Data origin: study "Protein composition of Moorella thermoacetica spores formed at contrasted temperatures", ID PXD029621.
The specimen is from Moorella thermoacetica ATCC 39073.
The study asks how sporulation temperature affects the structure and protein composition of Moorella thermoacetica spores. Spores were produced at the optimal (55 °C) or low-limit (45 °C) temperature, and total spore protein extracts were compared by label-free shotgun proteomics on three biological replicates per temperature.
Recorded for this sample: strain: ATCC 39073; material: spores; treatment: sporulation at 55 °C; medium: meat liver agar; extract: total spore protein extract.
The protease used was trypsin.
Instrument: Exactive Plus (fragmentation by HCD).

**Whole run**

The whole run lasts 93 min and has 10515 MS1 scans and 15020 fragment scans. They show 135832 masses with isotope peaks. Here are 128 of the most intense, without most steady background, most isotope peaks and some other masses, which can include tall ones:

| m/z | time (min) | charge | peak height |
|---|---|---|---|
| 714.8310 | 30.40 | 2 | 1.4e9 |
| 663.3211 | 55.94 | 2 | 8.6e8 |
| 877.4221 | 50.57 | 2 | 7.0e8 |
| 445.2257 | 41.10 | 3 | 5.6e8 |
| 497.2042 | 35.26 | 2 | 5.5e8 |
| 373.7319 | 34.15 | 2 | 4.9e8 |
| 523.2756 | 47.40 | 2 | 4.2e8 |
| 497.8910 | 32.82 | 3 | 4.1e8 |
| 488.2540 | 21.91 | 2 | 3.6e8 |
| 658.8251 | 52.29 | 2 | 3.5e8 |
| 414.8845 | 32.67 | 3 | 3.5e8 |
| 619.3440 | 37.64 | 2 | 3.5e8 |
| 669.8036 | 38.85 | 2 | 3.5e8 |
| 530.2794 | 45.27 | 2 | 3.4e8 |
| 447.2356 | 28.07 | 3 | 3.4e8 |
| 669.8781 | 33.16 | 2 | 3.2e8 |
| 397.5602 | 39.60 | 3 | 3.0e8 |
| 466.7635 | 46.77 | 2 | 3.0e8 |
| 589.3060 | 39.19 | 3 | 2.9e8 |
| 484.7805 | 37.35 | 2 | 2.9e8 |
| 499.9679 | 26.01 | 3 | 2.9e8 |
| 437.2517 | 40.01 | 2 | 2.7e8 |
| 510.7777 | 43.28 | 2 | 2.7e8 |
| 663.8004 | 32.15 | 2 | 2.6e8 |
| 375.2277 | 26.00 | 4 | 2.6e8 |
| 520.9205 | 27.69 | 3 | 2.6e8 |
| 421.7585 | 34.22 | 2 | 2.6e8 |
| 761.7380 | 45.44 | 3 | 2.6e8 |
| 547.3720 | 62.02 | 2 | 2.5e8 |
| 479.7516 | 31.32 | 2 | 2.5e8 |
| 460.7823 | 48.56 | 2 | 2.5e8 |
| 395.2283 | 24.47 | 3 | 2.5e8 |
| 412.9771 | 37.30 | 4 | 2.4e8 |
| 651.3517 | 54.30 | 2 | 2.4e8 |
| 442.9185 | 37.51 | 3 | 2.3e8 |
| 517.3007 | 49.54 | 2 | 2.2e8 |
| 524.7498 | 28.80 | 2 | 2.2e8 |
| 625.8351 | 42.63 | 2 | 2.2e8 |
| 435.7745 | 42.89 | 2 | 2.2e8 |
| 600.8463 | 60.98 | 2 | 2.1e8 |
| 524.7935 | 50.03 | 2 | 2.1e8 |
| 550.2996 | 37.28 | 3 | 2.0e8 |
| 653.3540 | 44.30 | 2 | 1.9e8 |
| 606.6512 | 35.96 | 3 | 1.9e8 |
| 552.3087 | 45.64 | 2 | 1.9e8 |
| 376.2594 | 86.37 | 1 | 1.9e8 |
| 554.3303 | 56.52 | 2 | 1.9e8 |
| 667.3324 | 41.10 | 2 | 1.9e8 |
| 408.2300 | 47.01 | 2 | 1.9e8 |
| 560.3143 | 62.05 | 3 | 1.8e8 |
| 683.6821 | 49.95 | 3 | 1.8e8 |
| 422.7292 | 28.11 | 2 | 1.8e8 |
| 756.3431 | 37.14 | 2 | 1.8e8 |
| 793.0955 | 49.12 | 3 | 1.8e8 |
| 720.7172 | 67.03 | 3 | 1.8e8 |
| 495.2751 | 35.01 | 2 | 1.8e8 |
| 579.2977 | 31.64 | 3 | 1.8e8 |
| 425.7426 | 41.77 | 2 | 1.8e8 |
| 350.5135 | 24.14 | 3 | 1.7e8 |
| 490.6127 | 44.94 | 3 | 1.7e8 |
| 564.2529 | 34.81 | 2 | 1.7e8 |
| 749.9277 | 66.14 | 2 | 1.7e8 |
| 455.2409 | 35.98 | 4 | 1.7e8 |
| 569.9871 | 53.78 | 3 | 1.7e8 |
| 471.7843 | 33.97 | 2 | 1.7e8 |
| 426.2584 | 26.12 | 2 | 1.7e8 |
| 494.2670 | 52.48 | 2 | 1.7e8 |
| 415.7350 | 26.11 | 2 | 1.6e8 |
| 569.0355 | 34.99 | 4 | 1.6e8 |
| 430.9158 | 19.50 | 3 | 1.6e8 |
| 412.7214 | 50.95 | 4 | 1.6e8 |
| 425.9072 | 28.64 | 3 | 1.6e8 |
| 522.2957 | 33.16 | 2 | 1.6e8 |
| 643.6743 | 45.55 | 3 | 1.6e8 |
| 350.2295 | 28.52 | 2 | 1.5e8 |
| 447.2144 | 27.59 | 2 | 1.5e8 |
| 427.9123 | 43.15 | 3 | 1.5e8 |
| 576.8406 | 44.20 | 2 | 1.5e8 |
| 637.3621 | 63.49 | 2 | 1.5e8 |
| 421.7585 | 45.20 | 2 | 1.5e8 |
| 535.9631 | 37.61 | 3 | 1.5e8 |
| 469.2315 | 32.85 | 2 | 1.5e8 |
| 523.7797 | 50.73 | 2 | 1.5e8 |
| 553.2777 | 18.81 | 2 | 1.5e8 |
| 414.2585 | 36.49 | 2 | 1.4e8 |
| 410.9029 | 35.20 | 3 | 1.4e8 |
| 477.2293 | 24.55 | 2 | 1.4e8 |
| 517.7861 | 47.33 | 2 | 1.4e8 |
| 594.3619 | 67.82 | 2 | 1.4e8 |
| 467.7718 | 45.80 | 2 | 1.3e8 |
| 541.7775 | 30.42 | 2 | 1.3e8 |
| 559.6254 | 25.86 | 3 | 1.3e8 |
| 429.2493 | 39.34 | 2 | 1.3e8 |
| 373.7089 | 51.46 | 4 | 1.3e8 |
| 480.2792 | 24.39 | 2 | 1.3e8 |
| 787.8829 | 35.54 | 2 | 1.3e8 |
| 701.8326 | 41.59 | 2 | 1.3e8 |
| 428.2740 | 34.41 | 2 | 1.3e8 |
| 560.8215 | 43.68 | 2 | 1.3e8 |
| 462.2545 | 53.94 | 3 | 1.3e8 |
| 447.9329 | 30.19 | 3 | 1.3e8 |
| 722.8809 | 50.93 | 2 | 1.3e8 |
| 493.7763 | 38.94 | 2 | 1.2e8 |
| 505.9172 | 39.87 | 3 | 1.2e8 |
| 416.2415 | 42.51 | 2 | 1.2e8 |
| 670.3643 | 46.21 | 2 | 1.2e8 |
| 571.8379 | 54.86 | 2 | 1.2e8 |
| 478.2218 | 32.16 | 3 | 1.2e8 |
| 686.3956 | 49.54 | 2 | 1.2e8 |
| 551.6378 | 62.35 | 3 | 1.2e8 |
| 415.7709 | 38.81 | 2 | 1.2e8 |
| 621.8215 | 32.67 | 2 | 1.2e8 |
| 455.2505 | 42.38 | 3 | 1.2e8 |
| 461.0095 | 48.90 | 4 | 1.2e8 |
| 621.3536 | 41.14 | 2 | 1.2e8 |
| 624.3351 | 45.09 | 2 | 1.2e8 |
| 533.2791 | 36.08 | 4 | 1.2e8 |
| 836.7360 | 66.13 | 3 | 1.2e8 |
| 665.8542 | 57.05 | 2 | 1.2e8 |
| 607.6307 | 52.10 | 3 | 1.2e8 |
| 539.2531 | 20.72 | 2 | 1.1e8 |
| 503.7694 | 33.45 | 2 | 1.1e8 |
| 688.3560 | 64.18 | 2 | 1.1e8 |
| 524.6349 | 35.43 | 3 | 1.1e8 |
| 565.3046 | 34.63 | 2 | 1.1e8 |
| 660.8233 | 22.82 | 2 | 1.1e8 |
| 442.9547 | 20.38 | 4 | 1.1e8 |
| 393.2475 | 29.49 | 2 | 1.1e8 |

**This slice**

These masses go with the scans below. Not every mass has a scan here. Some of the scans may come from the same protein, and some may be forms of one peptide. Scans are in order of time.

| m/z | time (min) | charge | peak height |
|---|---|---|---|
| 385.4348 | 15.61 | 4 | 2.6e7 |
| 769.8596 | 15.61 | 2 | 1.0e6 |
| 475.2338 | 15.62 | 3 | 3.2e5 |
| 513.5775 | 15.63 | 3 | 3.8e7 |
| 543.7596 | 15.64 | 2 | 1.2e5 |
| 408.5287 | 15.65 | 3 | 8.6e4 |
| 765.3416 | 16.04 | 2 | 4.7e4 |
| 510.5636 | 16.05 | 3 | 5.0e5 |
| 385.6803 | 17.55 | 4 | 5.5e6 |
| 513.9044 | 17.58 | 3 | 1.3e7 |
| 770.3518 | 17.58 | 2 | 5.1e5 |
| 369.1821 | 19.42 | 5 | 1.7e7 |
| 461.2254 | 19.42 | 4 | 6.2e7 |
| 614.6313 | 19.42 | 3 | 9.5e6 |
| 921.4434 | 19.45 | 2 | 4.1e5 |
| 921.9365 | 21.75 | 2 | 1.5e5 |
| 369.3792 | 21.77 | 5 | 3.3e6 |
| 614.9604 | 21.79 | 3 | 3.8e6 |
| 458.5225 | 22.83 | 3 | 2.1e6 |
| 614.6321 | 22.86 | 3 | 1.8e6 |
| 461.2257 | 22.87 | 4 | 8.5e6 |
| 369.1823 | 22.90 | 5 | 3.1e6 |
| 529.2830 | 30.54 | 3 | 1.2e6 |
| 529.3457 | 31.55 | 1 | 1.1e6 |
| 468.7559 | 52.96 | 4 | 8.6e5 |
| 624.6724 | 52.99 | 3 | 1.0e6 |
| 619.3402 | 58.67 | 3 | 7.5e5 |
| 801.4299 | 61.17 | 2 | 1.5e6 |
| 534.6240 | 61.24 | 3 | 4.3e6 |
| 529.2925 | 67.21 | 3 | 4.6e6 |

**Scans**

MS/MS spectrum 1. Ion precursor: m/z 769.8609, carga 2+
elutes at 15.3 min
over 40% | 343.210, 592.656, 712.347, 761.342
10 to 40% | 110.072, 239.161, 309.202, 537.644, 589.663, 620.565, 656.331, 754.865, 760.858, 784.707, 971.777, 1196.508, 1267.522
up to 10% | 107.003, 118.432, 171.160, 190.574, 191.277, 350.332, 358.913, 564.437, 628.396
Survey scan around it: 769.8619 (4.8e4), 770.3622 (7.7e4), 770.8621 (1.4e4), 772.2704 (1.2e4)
Annotation:
m/z 343.210: y3
m/z 656.331: y6
m/z 712.347: y12^2
m/z 1196.508: b10
m/z 760.858: p-H2O^2
m/z 761.342: p-NH3^2
m/z 110.072: imm H
Peptide matches:
#1 DLSHNC[+57.0215]RPSEAPR - probable, 90%
From: Carbon monoxide dehydrogenase/acetyl-CoA synthase subunit beta (P27989)

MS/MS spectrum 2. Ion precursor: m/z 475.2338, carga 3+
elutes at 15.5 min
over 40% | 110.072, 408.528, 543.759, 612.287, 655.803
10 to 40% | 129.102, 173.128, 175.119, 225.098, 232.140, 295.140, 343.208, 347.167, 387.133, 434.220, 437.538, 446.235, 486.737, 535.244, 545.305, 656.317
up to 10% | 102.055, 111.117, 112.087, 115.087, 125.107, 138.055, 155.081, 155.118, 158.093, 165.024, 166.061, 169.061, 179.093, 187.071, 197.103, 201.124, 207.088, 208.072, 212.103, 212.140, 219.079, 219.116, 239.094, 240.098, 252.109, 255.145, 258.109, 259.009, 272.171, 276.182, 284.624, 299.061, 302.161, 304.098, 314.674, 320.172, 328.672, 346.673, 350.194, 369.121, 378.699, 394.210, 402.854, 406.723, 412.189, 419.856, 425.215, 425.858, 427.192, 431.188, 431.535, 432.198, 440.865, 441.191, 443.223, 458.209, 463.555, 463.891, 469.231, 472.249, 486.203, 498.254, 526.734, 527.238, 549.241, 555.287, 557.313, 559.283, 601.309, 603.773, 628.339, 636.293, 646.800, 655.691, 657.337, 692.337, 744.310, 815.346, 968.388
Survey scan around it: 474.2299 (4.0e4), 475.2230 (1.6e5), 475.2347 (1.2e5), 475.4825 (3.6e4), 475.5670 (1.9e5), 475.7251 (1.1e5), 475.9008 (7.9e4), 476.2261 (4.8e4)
Annotation:
m/z 175.119: y1
m/z 272.171: y2
m/z 343.208: y3
m/z 472.249: y4
m/z 559.283: y5
m/z 328.672: y6^2
m/z 406.723: y7^2
m/z 486.737: y8^2
m/z 543.759: y9^2
m/z 612.287: y10^2
m/z 408.528: y10^3
m/z 655.803: y11^2
m/z 437.538: y11^3
m/z 201.124: b2
m/z 158.093: y1-NH3
m/z 255.145: y2-NH3
m/z 535.244: y9-NH3^2
m/z 603.773: y10-NH3^2
m/z 646.800: y11-H2O^2
m/z 320.172: b3-H2O
m/z 173.128: a2
m/z 469.231: p-H2O^3
m/z 197.103: int. SH-CO
m/z 207.088: int. SH-H2O
m/z 225.098: int. SH
m/z 252.109: int. HN
m/z 102.055: imm E
m/z 110.072: imm H
m/z 112.087: imm R-NH3
Peptide matches:
#1 LSHNC[+57.0215]RPSEAPR - confident, 99%
From: Carbon monoxide dehydrogenase/acetyl-CoA synthase subunit beta (P27989)

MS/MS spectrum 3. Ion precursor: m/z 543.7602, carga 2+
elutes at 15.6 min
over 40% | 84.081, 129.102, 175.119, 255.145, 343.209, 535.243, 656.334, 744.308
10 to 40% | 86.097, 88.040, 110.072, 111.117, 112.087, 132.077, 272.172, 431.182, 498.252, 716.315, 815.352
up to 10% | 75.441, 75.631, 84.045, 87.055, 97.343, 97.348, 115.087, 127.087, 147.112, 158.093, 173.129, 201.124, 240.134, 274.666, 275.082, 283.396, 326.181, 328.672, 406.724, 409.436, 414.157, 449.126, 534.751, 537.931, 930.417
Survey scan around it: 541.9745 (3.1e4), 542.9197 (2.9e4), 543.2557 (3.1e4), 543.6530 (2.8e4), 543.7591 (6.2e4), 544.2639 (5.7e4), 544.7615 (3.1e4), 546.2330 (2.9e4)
Against scan 2, the neutral mass is about 337.17 Da lighter. The two peak together, so the shorter may have broken off the longer in the ion source. Shared peaks include that scan's y1, y2, y3, y6^2 and y7^2.
Annotation:
m/z 175.119: y1
m/z 272.172: y2
m/z 343.209: y3
m/z 656.334: y6
m/z 328.672: y6^2
m/z 406.724: y7^2
m/z 275.082: b2
m/z 431.182: b3
m/z 744.308: b6
m/z 815.352: b7
m/z 158.093: y1-NH3
m/z 255.145: y2-NH3
m/z 326.181: y3-NH3
m/z 414.157: b3-NH3
m/z 87.055: a1
m/z 716.315: a6
m/z 534.751: p-H2O^2
m/z 535.243: p-NH3^2
m/z 84.045: imm E-H2O
m/z 112.087: imm R-NH3
Peptide matches:
#1 NC[+57.0215]RPSEAPR - confident, 99%
From: Carbon monoxide dehydrogenase/acetyl-CoA synthase subunit beta (P27989)

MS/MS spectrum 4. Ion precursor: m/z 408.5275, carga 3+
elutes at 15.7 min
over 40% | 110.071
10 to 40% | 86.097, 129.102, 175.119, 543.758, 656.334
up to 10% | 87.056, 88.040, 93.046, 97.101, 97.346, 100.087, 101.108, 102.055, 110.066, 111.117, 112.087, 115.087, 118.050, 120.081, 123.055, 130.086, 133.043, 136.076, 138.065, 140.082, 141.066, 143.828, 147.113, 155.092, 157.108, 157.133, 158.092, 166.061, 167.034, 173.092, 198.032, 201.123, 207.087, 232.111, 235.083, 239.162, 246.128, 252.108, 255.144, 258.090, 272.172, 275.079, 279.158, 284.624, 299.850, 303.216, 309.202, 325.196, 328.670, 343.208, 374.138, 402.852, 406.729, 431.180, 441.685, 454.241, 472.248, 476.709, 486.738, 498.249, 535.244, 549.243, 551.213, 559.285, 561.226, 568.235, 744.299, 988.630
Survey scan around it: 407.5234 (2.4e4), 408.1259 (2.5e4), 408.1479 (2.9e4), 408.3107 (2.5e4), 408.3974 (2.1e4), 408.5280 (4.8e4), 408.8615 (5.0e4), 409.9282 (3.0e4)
Compared with scan 3, the neutral mass is about 137.05 Da heavier. The two peak together, so the shorter may have broken off the longer in the ion source. The peaks in common include scan 3's y1, y2, y3, y6, y6^2 and y7^2. Shifted by that mass: that scan's b3 to 568.235 (b4 here).
Annotation:
m/z 175.119: y1
m/z 272.172: y2
m/z 343.208: y3
m/z 472.248: y4
m/z 559.285: y5
m/z 656.334: y6
m/z 328.670: y6^2
m/z 406.729: y7^2
m/z 486.738: y8^2
m/z 543.758: y9^2
m/z 252.108: b2
m/z 568.235: b4
m/z 284.624: b4^2
m/z 476.709: b8^2
m/z 157.108: y1-H2O
m/z 158.092: y1-NH3
m/z 255.144: y2-NH3
m/z 325.196: y3-H2O
m/z 454.241: y4-H2O
m/z 535.244: y9-NH3^2
m/z 235.083: b2-NH3
m/z 551.213: b4-NH3
m/z 402.852: p-NH3^3
m/z 275.079: int. NC[+57.0215]
m/z 431.180: int. NC[+57.0215]R
m/z 87.056: imm N
m/z 102.055: imm E
m/z 110.071: imm H
m/z 112.087: imm R-NH3
m/z 133.043: imm C(cam)
Peptide matches:
#1 HNC[+57.0215]RPSEAPR - confident, 99%
From: Carbon monoxide dehydrogenase/acetyl-CoA synthase subunit beta (P27989)

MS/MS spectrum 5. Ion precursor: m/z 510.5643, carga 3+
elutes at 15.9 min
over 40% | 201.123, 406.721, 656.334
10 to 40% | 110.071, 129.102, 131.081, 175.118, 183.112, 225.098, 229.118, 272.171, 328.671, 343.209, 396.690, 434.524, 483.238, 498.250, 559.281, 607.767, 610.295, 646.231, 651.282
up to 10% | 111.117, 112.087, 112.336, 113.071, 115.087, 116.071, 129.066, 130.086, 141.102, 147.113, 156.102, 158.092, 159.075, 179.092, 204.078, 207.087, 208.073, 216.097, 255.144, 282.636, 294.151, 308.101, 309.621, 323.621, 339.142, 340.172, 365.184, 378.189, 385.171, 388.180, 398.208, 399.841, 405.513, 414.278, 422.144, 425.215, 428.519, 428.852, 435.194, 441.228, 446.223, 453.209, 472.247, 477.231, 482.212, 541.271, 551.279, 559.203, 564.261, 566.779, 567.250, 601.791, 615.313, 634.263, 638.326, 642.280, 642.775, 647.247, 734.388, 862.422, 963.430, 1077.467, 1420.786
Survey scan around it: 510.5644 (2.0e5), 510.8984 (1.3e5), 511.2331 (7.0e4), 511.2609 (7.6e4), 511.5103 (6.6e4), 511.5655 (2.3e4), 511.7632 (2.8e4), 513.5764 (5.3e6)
Compared with scan 2, the neutral mass is about 105.99 Da heavier. Recurring here: that scan's y1, y2, y3, y4, y5, y6^2 and y7^2.
Annotation:
m/z 175.118: y1
m/z 272.171: y2
m/z 343.209: y3
m/z 472.247: y4
m/z 559.281: y5
m/z 656.334: y6
m/z 328.671: y6^2
m/z 406.721: y7^2
m/z 963.430: y8
m/z 1077.467: y9
m/z 607.767: y10^2
m/z 405.513: y10^3
m/z 651.282: y11^2
m/z 434.524: y11^3
m/z 229.118: b2
m/z 453.209: b4
m/z 567.250: b5
m/z 158.092: y1-NH3
m/z 255.144: y2-NH3
m/z 541.271: y5-H2O
m/z 638.326: y6-H2O
m/z 398.208: y7-NH3^2
m/z 642.280: y11-H2O^2
m/z 642.775: y11-NH3^2
m/z 435.194: b4-H2O
m/z 201.123: a2
m/z 425.215: a4
m/z 207.087: int. SH-H2O
m/z 225.098: int. SH
m/z 308.101: int. C[+47.9847]R
m/z 339.142: int. SHN
m/z 385.171: int. PSEA
m/z 422.144: int. NC[+47.9847]R
m/z 559.203: int. HNC[+47.9847]R
m/z 110.071: imm H
m/z 112.087: imm R-NH3
Peptide matches:
#1 DLSHNC[+47.9847]RPSEAPR - probable, 90%
From: Carbon monoxide dehydrogenase/acetyl-CoA synthase subunit beta (P27989)

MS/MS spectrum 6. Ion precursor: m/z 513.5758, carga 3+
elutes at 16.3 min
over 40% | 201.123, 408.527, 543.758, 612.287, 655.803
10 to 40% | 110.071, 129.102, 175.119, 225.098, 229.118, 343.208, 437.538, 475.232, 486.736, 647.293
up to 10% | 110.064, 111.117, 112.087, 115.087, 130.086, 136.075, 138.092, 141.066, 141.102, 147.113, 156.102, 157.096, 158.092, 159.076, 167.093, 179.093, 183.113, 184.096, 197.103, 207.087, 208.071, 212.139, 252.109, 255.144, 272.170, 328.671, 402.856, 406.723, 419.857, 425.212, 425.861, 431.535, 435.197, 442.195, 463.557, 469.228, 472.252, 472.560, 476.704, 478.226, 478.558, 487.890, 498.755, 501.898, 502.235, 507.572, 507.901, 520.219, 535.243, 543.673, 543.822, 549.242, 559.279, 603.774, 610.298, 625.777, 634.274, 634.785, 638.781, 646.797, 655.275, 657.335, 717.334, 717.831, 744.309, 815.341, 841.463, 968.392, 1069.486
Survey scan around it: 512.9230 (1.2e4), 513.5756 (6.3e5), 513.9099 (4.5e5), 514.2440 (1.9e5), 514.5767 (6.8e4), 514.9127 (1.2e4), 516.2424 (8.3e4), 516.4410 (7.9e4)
Relative to scan 5, this peptide measures about 9.03 Da heavier. Shared peaks include scan 5's b2, y1, y2, y3, y4, y5, y6^2 and y7^2. Shifted by that mass, divided by the ion's charge: scan 5's y10^2 to 612.287, y10^3 to 408.527, y11^2 to 655.803, y11^3 to 437.538.
Annotation:
m/z 175.119: y1
m/z 272.170: y2
m/z 343.208: y3
m/z 472.252: y4
m/z 559.279: y5
m/z 328.671: y6^2
m/z 406.723: y7^2
m/z 486.736: y8^2
m/z 543.758: y9^2
m/z 612.287: y10^2
m/z 408.527: y10^3
m/z 655.803: y11^2
m/z 437.538: y11^3
m/z 475.232: y12^3
m/z 229.118: b2
m/z 442.195: b7^2
m/z 634.274: b11^2
m/z 158.092: y1-NH3
m/z 255.144: y2-NH3
m/z 478.226: y8-NH3^2
m/z 1069.486: y9-NH3
m/z 535.243: y9-NH3^2
m/z 603.774: y10-NH3^2
m/z 646.797: y11-H2O^2
m/z 647.293: y11-NH3^2
m/z 435.197: b4-H2O
m/z 549.242: b5-H2O
m/z 201.123: a2
m/z 507.572: p-H2O^3
m/z 507.901: p-NH3^3
m/z 197.103: int. SH-CO
m/z 207.087: int. SH-H2O
m/z 225.098: int. SH
m/z 252.109: int. HN
m/z 110.071: imm H
m/z 112.087: imm R-NH3
Peptide matches:
#1 DLSHNC[+57.0215]RPSEAPR - confident, 99%
From: Carbon monoxide dehydrogenase/acetyl-CoA synthase subunit beta (P27989)

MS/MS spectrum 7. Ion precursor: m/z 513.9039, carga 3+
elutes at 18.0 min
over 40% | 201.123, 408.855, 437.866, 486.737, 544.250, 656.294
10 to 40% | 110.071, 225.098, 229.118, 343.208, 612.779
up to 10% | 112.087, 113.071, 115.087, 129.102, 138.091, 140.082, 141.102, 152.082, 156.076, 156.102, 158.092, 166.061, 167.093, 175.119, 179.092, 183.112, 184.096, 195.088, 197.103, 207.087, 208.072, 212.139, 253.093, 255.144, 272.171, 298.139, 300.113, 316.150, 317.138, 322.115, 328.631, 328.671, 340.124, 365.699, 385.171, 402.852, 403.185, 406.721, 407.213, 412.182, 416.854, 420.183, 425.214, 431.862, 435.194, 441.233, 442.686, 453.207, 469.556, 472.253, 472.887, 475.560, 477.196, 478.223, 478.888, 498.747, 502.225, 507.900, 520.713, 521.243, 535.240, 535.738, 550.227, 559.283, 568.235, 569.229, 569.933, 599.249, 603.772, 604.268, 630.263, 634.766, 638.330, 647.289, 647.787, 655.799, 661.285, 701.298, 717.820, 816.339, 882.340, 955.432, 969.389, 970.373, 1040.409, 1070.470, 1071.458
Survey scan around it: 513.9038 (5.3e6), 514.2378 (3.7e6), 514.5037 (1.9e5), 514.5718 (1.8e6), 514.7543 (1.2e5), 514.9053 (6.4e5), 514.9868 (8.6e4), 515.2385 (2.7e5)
Compared with scan 6, the neutral mass is about 0.98 Da heavier. Recurring here: scan 6's y1, y2, y3, y4, y5, y6^2, y7^2 and y8^2. Shifted by that mass, divided by the ion's charge: that scan's b7^2 to 442.686, b11^2 to 634.766, y9^2 to 544.250, y10^2 to 612.779, y10^3 to 408.855.
Annotation:
m/z 175.119: y1
m/z 272.171: y2
m/z 343.208: y3
m/z 472.253: y4
m/z 559.283: y5
m/z 328.671: y6^2
m/z 406.721: y7^2
m/z 486.737: y8^2
m/z 544.250: y9^2
m/z 612.779: y10^2
m/z 408.855: y10^3
m/z 656.294: y11^2
m/z 437.866: y11^3
m/z 475.560: y12^3
m/z 229.118: b2
m/z 316.150: b3
m/z 453.207: b4
m/z 568.235: b5
m/z 442.686: b7^2
m/z 599.249: b10^2
m/z 634.766: b11^2
m/z 158.092: y1-NH3
m/z 255.144: y2-NH3
m/z 638.330: y6-H2O
m/z 955.432: y8-NH3
m/z 478.223: y8-NH3^2
m/z 1070.470: y9-NH3
m/z 535.240: y9-H2O^2
m/z 535.738: y9-NH3^2
m/z 603.772: y10-H2O^2
m/z 604.268: y10-NH3^2
m/z 647.289: y11-H2O^2
m/z 647.787: y11-NH3^2
m/z 298.139: b3-H2O
m/z 435.194: b4-H2O
m/z 550.227: b5-H2O
m/z 201.123: a2
m/z 425.214: a4
m/z 507.900: p-H2O^3
m/z 197.103: int. SH-CO
m/z 207.087: int. SH-H2O
m/z 225.098: int. SH
m/z 253.093: int. HN[+0.9840]
m/z 317.138: int. C[+57.0215]R
m/z 322.115: int. SHN[+0.9840]-H2O
m/z 340.124: int. SHN[+0.9840]
m/z 385.171: int. PSEA
m/z 110.071: imm H
m/z 112.087: imm R-NH3
Peptide matches:
#1 DLSHN[+0.9840]C[+57.0215]RPSEAPR - confident, 99%
From: Carbon monoxide dehydrogenase/acetyl-CoA synthase subunit beta (P27989)

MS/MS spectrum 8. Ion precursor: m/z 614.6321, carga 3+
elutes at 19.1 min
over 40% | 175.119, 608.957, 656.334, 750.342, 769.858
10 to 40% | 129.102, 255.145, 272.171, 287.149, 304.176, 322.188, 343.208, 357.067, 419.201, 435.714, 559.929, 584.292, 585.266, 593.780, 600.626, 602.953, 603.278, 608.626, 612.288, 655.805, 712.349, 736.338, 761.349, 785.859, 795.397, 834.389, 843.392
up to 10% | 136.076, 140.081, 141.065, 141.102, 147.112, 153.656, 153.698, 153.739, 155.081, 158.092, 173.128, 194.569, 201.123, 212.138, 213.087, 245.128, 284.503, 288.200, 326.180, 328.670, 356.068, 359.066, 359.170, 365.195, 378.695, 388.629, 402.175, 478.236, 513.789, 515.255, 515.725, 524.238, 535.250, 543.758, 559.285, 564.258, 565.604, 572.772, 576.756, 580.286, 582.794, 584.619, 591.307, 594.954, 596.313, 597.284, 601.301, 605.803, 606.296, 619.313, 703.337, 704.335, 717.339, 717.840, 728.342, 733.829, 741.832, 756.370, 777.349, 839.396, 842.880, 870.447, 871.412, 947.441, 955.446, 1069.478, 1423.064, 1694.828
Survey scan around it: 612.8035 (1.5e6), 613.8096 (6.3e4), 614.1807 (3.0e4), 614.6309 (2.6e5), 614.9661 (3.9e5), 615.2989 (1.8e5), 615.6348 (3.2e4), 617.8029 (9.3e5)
Against scan 1, this peptide measures about 303.17 Da heavier. Shared peaks include that scan's y3, y6 and y12^2.
Annotation:
m/z 175.119: y1
m/z 272.171: y2
m/z 343.208: y3
m/z 559.285: y5
m/z 656.334: y6
m/z 328.670: y6^2
m/z 543.758: y9^2
m/z 612.288: y10^2
m/z 655.805: y11^2
m/z 712.349: y12^2
m/z 769.858: y13^2
m/z 1694.828: y14
m/z 565.604: y14^3
m/z 304.176: b2
m/z 419.201: b3
m/z 619.313: b5
m/z 756.370: b6
m/z 378.695: b6^2
m/z 435.714: b7^2
m/z 515.725: b8^2
m/z 593.780: b9^2
m/z 750.342: b12^2
m/z 785.859: b13^2
m/z 834.389: b14^2
m/z 158.092: y1-NH3
m/z 255.145: y2-NH3
m/z 326.180: y3-NH3
m/z 955.446: y8-NH3
m/z 1069.478: y9-NH3
m/z 535.250: y9-NH3^2
m/z 603.278: y10-H2O^2
m/z 703.337: y12-H2O^2
m/z 761.349: y13-NH3^2
m/z 839.396: y14-NH3^2
m/z 287.149: b2-NH3
m/z 402.175: b3-NH3
m/z 515.255: b4-NH3
m/z 601.301: b5-H2O
m/z 585.266: b9-NH3^2
m/z 741.832: b12-NH3^2
m/z 777.349: b13-NH3^2
m/z 608.626: p-H2O^3
m/z 608.957: p-NH3^3
m/z 173.128: int. LS-CO
m/z 201.123: int. LS
Peptide matches:
#1 FRDLSHNC[+57.0215]RPSEAPR - confident, 99%
From: Carbon monoxide dehydrogenase/acetyl-CoA synthase subunit beta (P27989)

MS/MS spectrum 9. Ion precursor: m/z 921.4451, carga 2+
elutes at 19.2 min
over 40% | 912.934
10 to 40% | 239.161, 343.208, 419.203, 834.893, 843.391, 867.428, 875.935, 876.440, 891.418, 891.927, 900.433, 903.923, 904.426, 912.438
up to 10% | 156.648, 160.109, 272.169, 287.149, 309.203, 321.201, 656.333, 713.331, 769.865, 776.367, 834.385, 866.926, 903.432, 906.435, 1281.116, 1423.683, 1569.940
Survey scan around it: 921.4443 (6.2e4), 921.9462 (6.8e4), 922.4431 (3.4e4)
The same neutral mass as scan 8, in a different charge state and at about the same time. Recurring here: that scan's b3, b14^2, y2, y3, y6 and y13^2.
Annotation:
m/z 272.169: y2
m/z 343.208: y3
m/z 656.333: y6
m/z 1423.683: y12
m/z 769.865: y13^2
m/z 419.203: b3
m/z 834.385: b14^2
m/z 287.149: b2-NH3
m/z 912.438: p-H2O^2
m/z 912.934: p-NH3^2
Peptide matches:
#1 FRDLSHNC[+57.0215]RPSEAPR - probable, 90%
From: Carbon monoxide dehydrogenase/acetyl-CoA synthase subunit beta (P27989)

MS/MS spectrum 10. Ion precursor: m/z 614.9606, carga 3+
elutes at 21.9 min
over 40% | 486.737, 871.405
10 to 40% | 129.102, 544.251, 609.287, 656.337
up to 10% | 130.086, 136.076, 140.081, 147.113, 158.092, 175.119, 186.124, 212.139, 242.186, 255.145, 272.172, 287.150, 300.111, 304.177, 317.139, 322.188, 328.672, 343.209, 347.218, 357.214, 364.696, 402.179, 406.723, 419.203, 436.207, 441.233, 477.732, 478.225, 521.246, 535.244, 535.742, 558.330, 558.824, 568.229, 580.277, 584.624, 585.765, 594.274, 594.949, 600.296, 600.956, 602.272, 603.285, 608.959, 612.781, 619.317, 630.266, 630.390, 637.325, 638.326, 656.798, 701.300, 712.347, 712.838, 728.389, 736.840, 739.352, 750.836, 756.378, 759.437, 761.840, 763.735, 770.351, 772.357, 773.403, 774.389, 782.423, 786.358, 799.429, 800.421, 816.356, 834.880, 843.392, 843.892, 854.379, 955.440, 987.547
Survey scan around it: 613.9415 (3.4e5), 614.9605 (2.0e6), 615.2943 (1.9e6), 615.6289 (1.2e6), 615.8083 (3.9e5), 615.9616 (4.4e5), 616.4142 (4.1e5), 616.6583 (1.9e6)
Compared with scan 9, this peptide measures about 0.98 Da heavier. Recurring here: that scan's b3, y2, y3 and y6. Shifted by that mass, divided by the ion's charge: that scan's b14^2 to 834.880, y13^2 to 770.351.
Annotation:
m/z 175.119: y1
m/z 272.172: y2
m/z 343.209: y3
m/z 656.337: y6
m/z 328.672: y6^2
m/z 406.723: y7^2
m/z 486.737: y8^2
m/z 544.251: y9^2
m/z 612.781: y10^2
m/z 712.838: y12^2
m/z 770.351: y13^2
m/z 304.177: b2
m/z 419.203: b3
m/z 619.317: b5
m/z 756.378: b6
m/z 871.405: b7
m/z 436.207: b7^2
m/z 594.274: b9^2
m/z 750.836: b12^2
m/z 786.358: b13^2
m/z 834.880: b14^2
m/z 158.092: y1-NH3
m/z 255.145: y2-NH3
m/z 638.326: y6-H2O
m/z 955.440: y8-NH3
m/z 477.732: y8-H2O^2
m/z 478.225: y8-NH3^2
m/z 535.244: y9-H2O^2
m/z 535.742: y9-NH3^2
m/z 761.840: y13-NH3^2
m/z 287.150: b2-NH3
m/z 402.179: b3-NH3
m/z 739.352: b6-NH3
m/z 854.379: b7-NH3
m/z 585.765: b9-NH3^2
m/z 608.959: p-H2O^3
m/z 609.287: p-NH3^3
m/z 317.139: int. C[+57.0215]R
Peptide matches:
#1 FRDLSHN[+0.9840]C[+57.0215]RPSEAPR - confident, 99%
From: Carbon monoxide dehydrogenase/acetyl-CoA synthase subunit beta (P27989)

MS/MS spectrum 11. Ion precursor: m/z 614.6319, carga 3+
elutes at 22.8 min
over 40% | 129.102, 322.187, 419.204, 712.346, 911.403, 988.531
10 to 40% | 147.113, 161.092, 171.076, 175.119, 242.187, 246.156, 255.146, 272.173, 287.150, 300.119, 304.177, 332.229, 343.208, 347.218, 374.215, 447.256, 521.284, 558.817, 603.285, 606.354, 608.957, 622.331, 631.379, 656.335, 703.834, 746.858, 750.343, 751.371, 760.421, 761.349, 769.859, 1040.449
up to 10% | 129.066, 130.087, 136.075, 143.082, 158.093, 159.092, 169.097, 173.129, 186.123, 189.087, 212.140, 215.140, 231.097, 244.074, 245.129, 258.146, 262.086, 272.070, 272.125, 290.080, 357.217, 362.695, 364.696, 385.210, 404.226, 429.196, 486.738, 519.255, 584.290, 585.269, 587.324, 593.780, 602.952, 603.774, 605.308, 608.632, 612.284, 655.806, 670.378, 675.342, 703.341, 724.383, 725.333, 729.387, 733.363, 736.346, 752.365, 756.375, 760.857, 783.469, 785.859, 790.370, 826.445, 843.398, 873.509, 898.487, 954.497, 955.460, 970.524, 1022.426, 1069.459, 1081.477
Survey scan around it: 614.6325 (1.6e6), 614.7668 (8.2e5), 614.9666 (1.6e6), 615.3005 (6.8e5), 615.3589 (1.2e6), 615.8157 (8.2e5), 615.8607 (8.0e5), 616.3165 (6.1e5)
The same precursor as scan 8, but 4 min later. The peaks in common include scan 8's y1, y2, y3, y6, y10^2, y11^2, y12^2 and y13^2.
Annotation:
m/z 175.119: y1
m/z 272.173: y2
m/z 343.208: y3
m/z 656.335: y6
m/z 486.738: y8^2
m/z 612.284: y10^2
m/z 655.806: y11^2
m/z 712.346: y12^2
m/z 769.859: y13^2
m/z 304.177: b2
m/z 419.204: b3
m/z 756.375: b6
m/z 593.780: b9^2
m/z 750.343: b12^2
m/z 785.859: b13^2
m/z 158.093: y1-NH3
m/z 255.146: y2-NH3
m/z 603.285: y10-H2O^2
m/z 603.774: y10-NH3^2
m/z 703.341: y12-H2O^2
m/z 703.834: y12-NH3^2
m/z 760.857: y13-H2O^2
m/z 761.349: y13-NH3^2
m/z 287.150: b2-NH3
m/z 585.269: b9-NH3^2
m/z 608.632: p-H2O^3
m/z 608.957: p-NH3^3
Peptide matches:
#1 FRDLSHNC[+57.0215]RPSEAPR - confident, 99%
From: Carbon monoxide dehydrogenase/acetyl-CoA synthase subunit beta (P27989)

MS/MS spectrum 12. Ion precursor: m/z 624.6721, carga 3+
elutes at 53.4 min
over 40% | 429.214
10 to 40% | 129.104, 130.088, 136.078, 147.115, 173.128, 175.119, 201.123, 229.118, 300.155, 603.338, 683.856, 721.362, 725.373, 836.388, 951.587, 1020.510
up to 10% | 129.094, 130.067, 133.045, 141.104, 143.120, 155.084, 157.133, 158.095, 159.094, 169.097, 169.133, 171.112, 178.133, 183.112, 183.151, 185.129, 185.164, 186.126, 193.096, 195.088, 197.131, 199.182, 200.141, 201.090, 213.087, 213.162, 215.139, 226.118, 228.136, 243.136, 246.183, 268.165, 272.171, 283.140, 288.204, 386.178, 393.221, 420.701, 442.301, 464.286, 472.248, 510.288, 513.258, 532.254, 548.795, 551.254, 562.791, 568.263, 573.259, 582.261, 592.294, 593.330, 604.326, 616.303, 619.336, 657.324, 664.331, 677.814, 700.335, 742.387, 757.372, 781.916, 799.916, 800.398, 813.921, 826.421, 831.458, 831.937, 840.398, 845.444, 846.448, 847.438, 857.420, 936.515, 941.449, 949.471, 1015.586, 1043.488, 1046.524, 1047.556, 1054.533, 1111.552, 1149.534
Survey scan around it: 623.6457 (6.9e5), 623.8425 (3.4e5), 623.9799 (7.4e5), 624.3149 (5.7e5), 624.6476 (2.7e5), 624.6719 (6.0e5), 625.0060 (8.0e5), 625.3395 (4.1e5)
Annotation:
m/z 147.115: y1
m/z 246.183: y2
m/z 1015.586: y9
m/z 136.078: b2^2
m/z 386.178: b3
m/z 742.387: b6
m/z 857.420: b7
m/z 429.214: b7^2
m/z 513.258: b9^2
m/z 562.791: b10^2
m/z 619.336: b11^2
m/z 683.856: b12^2
m/z 757.372: b13^2
m/z 813.921: b14^2
m/z 130.088: y1-NH3
m/z 442.301: y4-CH4SO
m/z 951.587: y9-CH4SO
m/z 725.373: b6-NH3
m/z 840.398: b7-NH3
m/z 420.701: b7-NH3^2
m/z 603.338: p-CH4SO^3
m/z 268.165: int. PAV
m/z 472.248: int. DRTV
m/z 510.288: int. PAVLE
m/z 657.324: int. PAVLEM[+15.9949]
Peptide matches:
#1 NRDRTVDPAVLEM[+15.9949]LVK - confident, 99%
From: Carbon monoxide dehydrogenase/acetyl-CoA synthase subunit beta (P27989)

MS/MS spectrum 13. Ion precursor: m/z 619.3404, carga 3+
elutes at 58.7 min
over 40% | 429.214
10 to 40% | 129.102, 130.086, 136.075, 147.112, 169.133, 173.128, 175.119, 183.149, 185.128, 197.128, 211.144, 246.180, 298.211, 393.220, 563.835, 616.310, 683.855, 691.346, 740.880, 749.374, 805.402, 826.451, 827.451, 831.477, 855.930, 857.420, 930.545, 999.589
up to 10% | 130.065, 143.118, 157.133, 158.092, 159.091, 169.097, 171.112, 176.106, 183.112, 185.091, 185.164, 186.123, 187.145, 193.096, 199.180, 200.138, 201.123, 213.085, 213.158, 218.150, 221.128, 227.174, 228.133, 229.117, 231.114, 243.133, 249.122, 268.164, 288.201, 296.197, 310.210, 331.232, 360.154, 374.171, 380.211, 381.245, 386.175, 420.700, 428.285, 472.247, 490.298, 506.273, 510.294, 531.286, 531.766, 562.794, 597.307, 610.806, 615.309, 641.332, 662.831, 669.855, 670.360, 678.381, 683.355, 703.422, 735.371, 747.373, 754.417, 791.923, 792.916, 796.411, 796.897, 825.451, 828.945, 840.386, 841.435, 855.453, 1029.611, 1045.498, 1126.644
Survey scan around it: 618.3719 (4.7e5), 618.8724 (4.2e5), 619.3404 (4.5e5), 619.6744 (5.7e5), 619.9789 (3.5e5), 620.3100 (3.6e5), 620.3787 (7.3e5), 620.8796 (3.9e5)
Against scan 12, this peptide measures about 16.00 Da lighter. Recurring here: that scan's b3, b7, b7^2, b10^2, b12^2, y1 and y2. Moved by the same mass, divided by the ion's charge: scan 12's b13^2 to 749.374, y9 to 999.589.
Annotation:
m/z 147.112: y1
m/z 246.180: y2
m/z 999.589: y9
m/z 386.175: b3
m/z 857.420: b7
m/z 429.214: b7^2
m/z 562.794: b10^2
m/z 683.855: b12^2
m/z 749.374: b13^2
m/z 855.453: b15^2
m/z 129.102: y1-H2O
m/z 130.086: y1-NH3
m/z 840.386: b7-NH3
m/z 420.700: b7-NH3^2
m/z 268.164: int. PAV
m/z 374.171: int. LEM
m/z 381.245: int. PAVL
m/z 472.247: int. DRTV
m/z 510.294: int. PAVLE
m/z 641.332: int. PAVLEM
Peptide matches:
#1 NRDRTVDPAVLEMLVK - probable, 90%
From: Carbon monoxide dehydrogenase/acetyl-CoA synthase subunit beta (P27989)

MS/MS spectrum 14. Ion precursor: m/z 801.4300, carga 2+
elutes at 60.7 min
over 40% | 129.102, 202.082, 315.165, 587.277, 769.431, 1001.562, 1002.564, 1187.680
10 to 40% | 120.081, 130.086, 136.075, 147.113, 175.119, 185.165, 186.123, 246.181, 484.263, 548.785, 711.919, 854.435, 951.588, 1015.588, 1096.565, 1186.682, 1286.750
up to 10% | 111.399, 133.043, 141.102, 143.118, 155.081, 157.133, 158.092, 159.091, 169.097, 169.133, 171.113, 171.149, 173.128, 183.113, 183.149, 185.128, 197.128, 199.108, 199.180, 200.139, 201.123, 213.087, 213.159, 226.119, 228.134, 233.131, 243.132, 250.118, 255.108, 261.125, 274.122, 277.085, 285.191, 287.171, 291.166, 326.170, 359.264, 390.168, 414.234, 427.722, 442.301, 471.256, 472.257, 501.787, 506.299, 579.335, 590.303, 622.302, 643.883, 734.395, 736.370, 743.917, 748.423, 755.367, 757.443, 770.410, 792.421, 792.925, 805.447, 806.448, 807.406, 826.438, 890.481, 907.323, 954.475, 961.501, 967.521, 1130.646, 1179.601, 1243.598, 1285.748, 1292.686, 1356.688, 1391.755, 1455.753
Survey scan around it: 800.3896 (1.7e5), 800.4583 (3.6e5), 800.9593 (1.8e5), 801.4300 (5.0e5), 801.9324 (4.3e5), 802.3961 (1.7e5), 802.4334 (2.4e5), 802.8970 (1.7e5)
Against scan 12, the neutral mass is about 270.15 Da lighter. Shared peaks include that scan's y1, y2 and y9. Moved by the same mass, divided by the ion's charge: that scan's b7 to 587.277 (b5 here), b10^2 to 427.722 (b8^2 here), b11^2 to 484.263 (b9^2 here), b12^2 to 548.785 (b10^2 here), b13^2 to 622.302 (b11^2 here).
Annotation:
m/z 147.113: y1
m/z 246.181: y2
m/z 359.264: y3
m/z 506.299: y4
m/z 748.423: y6
m/z 1015.588: y9
m/z 743.917: y13^2
m/z 587.277: b5
m/z 755.367: b7
m/z 854.435: b8
m/z 427.722: b8^2
m/z 967.521: b9
m/z 484.263: b9^2
m/z 1096.565: b10
m/z 548.785: b10^2
m/z 1243.598: b11
m/z 622.302: b11^2
m/z 1356.688: b12
m/z 1455.753: b13
m/z 129.102: y1-H2O
m/z 130.086: y1-NH3
m/z 442.301: y4-CH4SO
m/z 951.588: y9-CH4SO
m/z 711.919: y13-CH4SO^2
m/z 255.108: b2-NH3
m/z 1179.601: b11-CH4SO
m/z 1292.686: b12-CH4SO
m/z 1391.755: b13-CH4SO
m/z 826.438: a8
m/z 769.431: p-CH4SO^2
m/z 792.421: p-H2O^2
m/z 792.925: p-NH3^2
m/z 390.168: int. LEM[+15.9949]
Peptide matches:
#1 DRTVDPAVLEM[+15.9949]LVK - confident, 99%
From: Carbon monoxide dehydrogenase/acetyl-CoA synthase subunit beta (P27989)
Probable co-eluting peptide: SNIVGKPVAMMLLAR (2+), giving y1 175.119, b2 202.082, b3 315.165, b4 414.234, b5 471.256, y9 1001.562, y11 1186.682, y12 1285.748

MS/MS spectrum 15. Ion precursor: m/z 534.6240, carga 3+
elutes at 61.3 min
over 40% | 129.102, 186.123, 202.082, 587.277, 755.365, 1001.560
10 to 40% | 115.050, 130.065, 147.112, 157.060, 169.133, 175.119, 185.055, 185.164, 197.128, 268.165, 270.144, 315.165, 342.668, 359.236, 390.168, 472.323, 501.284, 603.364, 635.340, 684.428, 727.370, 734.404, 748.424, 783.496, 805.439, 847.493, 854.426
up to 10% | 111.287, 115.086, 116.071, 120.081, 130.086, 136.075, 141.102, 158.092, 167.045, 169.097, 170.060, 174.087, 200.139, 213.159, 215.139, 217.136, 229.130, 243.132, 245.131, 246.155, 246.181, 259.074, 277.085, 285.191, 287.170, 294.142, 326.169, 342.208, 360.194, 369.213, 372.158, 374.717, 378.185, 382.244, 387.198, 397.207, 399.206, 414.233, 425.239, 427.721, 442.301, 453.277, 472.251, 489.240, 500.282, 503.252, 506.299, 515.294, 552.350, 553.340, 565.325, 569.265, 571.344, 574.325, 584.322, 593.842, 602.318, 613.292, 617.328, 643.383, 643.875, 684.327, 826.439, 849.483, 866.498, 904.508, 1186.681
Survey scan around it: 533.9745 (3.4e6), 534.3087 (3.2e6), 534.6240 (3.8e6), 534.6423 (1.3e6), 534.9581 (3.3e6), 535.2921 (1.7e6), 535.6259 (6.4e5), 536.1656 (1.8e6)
The same neutral mass as scan 14, in a different charge state. The peaks in common include scan 14's b5, b7, b8, b8^2, y1, y2, y4 and y6.
Annotation:
m/z 147.112: y1
m/z 246.181: y2
m/z 506.299: y4
m/z 635.340: y5
m/z 748.424: y6
m/z 374.717: y6^2
m/z 847.493: y7
m/z 472.251: b4
m/z 587.277: b5
m/z 294.142: b5^2
m/z 684.327: b6
m/z 342.668: b6^2
m/z 755.365: b7
m/z 378.185: b7^2
m/z 854.426: b8
m/z 427.721: b8^2
m/z 129.102: y1-H2O
m/z 130.086: y1-NH3
m/z 442.301: y4-CH4SO
m/z 571.344: y5-CH4SO
m/z 617.328: y5-H2O
m/z 684.428: y6-CH4SO
m/z 783.496: y7-CH4SO
m/z 569.265: b5-H2O
m/z 613.292: b11-H2O^2
m/z 727.370: a7
m/z 826.439: a8
m/z 268.165: int. PAV
m/z 360.194: int. M[+15.9949]LV
m/z 372.158: int. LEM[+15.9949]-H2O
m/z 390.168: int. LEM[+15.9949]
m/z 489.240: int. VLEM[+15.9949]
m/z 503.252: int. LEM[+15.9949]L
Peptide matches:
#1 DRTVDPAVLEM[+15.9949]LVK - confident, 99%
From: Carbon monoxide dehydrogenase/acetyl-CoA synthase subunit beta (P27989)
Probable co-eluting peptide: SNIVGKPVAMMLLAR (3+), giving y1 175.119, b2 202.082, y2 246.155, b3 315.165, y3 359.236, b4 414.233, y4 472.323, y5 603.364, y6 734.404, y7 805.439, y8 904.508, y9 1001.560, y11 1186.681

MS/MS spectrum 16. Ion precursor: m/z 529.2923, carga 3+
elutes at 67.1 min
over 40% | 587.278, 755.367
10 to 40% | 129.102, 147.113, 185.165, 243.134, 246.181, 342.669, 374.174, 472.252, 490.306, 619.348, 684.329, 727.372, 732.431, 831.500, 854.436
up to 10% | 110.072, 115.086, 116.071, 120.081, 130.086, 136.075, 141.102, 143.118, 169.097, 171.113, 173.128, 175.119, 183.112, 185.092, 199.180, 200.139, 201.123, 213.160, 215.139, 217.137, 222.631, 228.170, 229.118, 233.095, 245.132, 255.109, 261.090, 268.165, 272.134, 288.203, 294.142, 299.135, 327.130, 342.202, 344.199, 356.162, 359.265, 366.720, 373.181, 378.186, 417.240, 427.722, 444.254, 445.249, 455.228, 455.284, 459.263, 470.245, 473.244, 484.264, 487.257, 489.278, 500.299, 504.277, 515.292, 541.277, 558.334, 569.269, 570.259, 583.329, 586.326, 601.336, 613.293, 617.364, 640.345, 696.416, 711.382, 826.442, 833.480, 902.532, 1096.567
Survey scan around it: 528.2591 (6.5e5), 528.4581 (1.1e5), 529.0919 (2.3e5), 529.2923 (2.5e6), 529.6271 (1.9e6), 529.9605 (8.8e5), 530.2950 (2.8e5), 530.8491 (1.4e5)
Relative to scan 14, this peptide measures about 15.99 Da lighter. The peaks in common include that scan's b7, b8, b8^2, b9^2, b10, y1, y2 and y3. Shifted by that mass: that scan's y4 to 490.306, y6 to 732.431.
Annotation:
m/z 147.113: y1
m/z 246.181: y2
m/z 359.265: y3
m/z 490.306: y4
m/z 619.348: y5
m/z 732.431: y6
m/z 366.720: y6^2
m/z 831.500: y7
m/z 902.532: y8
m/z 500.299: y9^2
m/z 272.134: b2
m/z 373.181: b3
m/z 472.252: b4
m/z 587.278: b5
m/z 294.142: b5^2
m/z 684.329: b6
m/z 342.669: b6^2
m/z 755.367: b7
m/z 378.186: b7^2
m/z 854.436: b8
m/z 427.722: b8^2
m/z 484.264: b9^2
m/z 1096.567: b10
m/z 129.102: y1-H2O
m/z 130.086: y1-NH3
m/z 228.170: y2-H2O
m/z 601.336: y5-H2O
m/z 255.109: b2-NH3
m/z 455.228: b4-NH3
m/z 569.269: b5-H2O
m/z 711.382: b13-H2O^2
m/z 444.254: a4
m/z 727.372: a7
m/z 826.442: a8
m/z 141.102: int. PA-CO
m/z 143.118: int. AV-CO
m/z 169.097: int. PA
m/z 171.113: int. AV
m/z 173.128: int. TV-CO
m/z 183.112: int. TV-H2O
m/z 185.165: int. VL-CO
m/z 201.123: int. TV
m/z 213.160: int. VL
m/z 215.139: int. LE-CO
m/z 217.137: int. ML-CO
m/z 233.095: int. EM-CO
m/z 243.134: int. LE
m/z 245.132: int. ML
m/z 261.090: int. EM
m/z 268.165: int. PAV
m/z 342.202: int. VLE
m/z 344.199: int. MLV
m/z 356.162: int. LEM-H2O
m/z 374.174: int. LEM
m/z 473.244: int. VLEM
m/z 487.257: int. LEML
Peptide matches:
#1 DRTVDPAVLEMLVK - confident, 99%
From: Carbon monoxide dehydrogenase/acetyl-CoA synthase subunit beta (P27989)

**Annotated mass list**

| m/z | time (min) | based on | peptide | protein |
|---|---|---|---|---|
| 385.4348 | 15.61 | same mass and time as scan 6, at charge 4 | DLSHNC[+57.0215]RPSEAPR | Carbon monoxide dehydrogenase/acetyl-CoA synthase subunit beta (P27989) |
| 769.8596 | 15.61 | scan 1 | DLSHNC[+57.0215]RPSEAPR | Carbon monoxide dehydrogenase/acetyl-CoA synthase subunit beta (P27989) |
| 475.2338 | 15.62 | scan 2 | LSHNC[+57.0215]RPSEAPR | Carbon monoxide dehydrogenase/acetyl-CoA synthase subunit beta (P27989) |
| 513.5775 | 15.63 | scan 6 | DLSHNC[+57.0215]RPSEAPR | Carbon monoxide dehydrogenase/acetyl-CoA synthase subunit beta (P27989) |
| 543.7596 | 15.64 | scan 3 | NC[+57.0215]RPSEAPR | Carbon monoxide dehydrogenase/acetyl-CoA synthase subunit beta (P27989) |
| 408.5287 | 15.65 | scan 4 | HNC[+57.0215]RPSEAPR | Carbon monoxide dehydrogenase/acetyl-CoA synthase subunit beta (P27989) |
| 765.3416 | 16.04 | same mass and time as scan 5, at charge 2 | DLSHNC[+47.9847]RPSEAPR | Carbon monoxide dehydrogenase/acetyl-CoA synthase subunit beta (P27989) |
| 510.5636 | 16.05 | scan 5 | DLSHNC[+47.9847]RPSEAPR | Carbon monoxide dehydrogenase/acetyl-CoA synthase subunit beta (P27989) |
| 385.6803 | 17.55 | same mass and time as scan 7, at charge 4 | DLSHN[+0.9840]C[+57.0215]RPSEAPR | Carbon monoxide dehydrogenase/acetyl-CoA synthase subunit beta (P27989) |
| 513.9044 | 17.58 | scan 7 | DLSHN[+0.9840]C[+57.0215]RPSEAPR | Carbon monoxide dehydrogenase/acetyl-CoA synthase subunit beta (P27989) |
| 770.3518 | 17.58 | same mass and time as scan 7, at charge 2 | DLSHN[+0.9840]C[+57.0215]RPSEAPR | Carbon monoxide dehydrogenase/acetyl-CoA synthase subunit beta (P27989) |
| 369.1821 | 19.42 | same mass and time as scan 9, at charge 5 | FRDLSHNC[+57.0215]RPSEAPR | Carbon monoxide dehydrogenase/acetyl-CoA synthase subunit beta (P27989) |
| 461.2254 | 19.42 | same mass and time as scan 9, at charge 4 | FRDLSHNC[+57.0215]RPSEAPR | Carbon monoxide dehydrogenase/acetyl-CoA synthase subunit beta (P27989) |
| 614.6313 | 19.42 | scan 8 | FRDLSHNC[+57.0215]RPSEAPR | Carbon monoxide dehydrogenase/acetyl-CoA synthase subunit beta (P27989) |
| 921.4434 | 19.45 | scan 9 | FRDLSHNC[+57.0215]RPSEAPR | Carbon monoxide dehydrogenase/acetyl-CoA synthase subunit beta (P27989) |
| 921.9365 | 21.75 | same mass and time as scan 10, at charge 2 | FRDLSHN[+0.9840]C[+57.0215]RPSEAPR | Carbon monoxide dehydrogenase/acetyl-CoA synthase subunit beta (P27989) |
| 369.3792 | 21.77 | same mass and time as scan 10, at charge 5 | FRDLSHN[+0.9840]C[+57.0215]RPSEAPR | Carbon monoxide dehydrogenase/acetyl-CoA synthase subunit beta (P27989) |
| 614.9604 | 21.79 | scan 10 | FRDLSHN[+0.9840]C[+57.0215]RPSEAPR | Carbon monoxide dehydrogenase/acetyl-CoA synthase subunit beta (P27989) |
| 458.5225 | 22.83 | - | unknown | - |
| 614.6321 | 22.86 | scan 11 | FRDLSHNC[+57.0215]RPSEAPR | Carbon monoxide dehydrogenase/acetyl-CoA synthase subunit beta (P27989) |
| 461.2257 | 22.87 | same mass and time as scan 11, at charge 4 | FRDLSHNC[+57.0215]RPSEAPR | Carbon monoxide dehydrogenase/acetyl-CoA synthase subunit beta (P27989) |
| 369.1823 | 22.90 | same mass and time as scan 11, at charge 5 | FRDLSHNC[+57.0215]RPSEAPR | Carbon monoxide dehydrogenase/acetyl-CoA synthase subunit beta (P27989) |
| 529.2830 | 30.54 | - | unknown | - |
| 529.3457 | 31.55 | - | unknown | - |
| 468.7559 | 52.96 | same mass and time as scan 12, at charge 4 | NRDRTVDPAVLEM[+15.9949]LVK | Carbon monoxide dehydrogenase/acetyl-CoA synthase subunit beta (P27989) |
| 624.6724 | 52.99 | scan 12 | NRDRTVDPAVLEM[+15.9949]LVK | Carbon monoxide dehydrogenase/acetyl-CoA synthase subunit beta (P27989) |
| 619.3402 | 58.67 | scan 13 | NRDRTVDPAVLEMLVK | Carbon monoxide dehydrogenase/acetyl-CoA synthase subunit beta (P27989) |
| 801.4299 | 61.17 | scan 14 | DRTVDPAVLEM[+15.9949]LVK | Carbon monoxide dehydrogenase/acetyl-CoA synthase subunit beta (P27989) |
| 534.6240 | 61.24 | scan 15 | DRTVDPAVLEM[+15.9949]LVK | Carbon monoxide dehydrogenase/acetyl-CoA synthase subunit beta (P27989) |
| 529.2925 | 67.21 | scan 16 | DRTVDPAVLEMLVK | Carbon monoxide dehydrogenase/acetyl-CoA synthase subunit beta (P27989) |

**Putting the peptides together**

- Scans 1, 2, 3, 4, 5, 6, 7, 8, 9, 10, 11, 12, 13, 14, 15 and 16: 7 peptides of Carbon monoxide dehydrogenase/acetyl-CoA synthase subunit beta (P27989). These scans cover residues 4-18 and 24-39 of its 674 residues.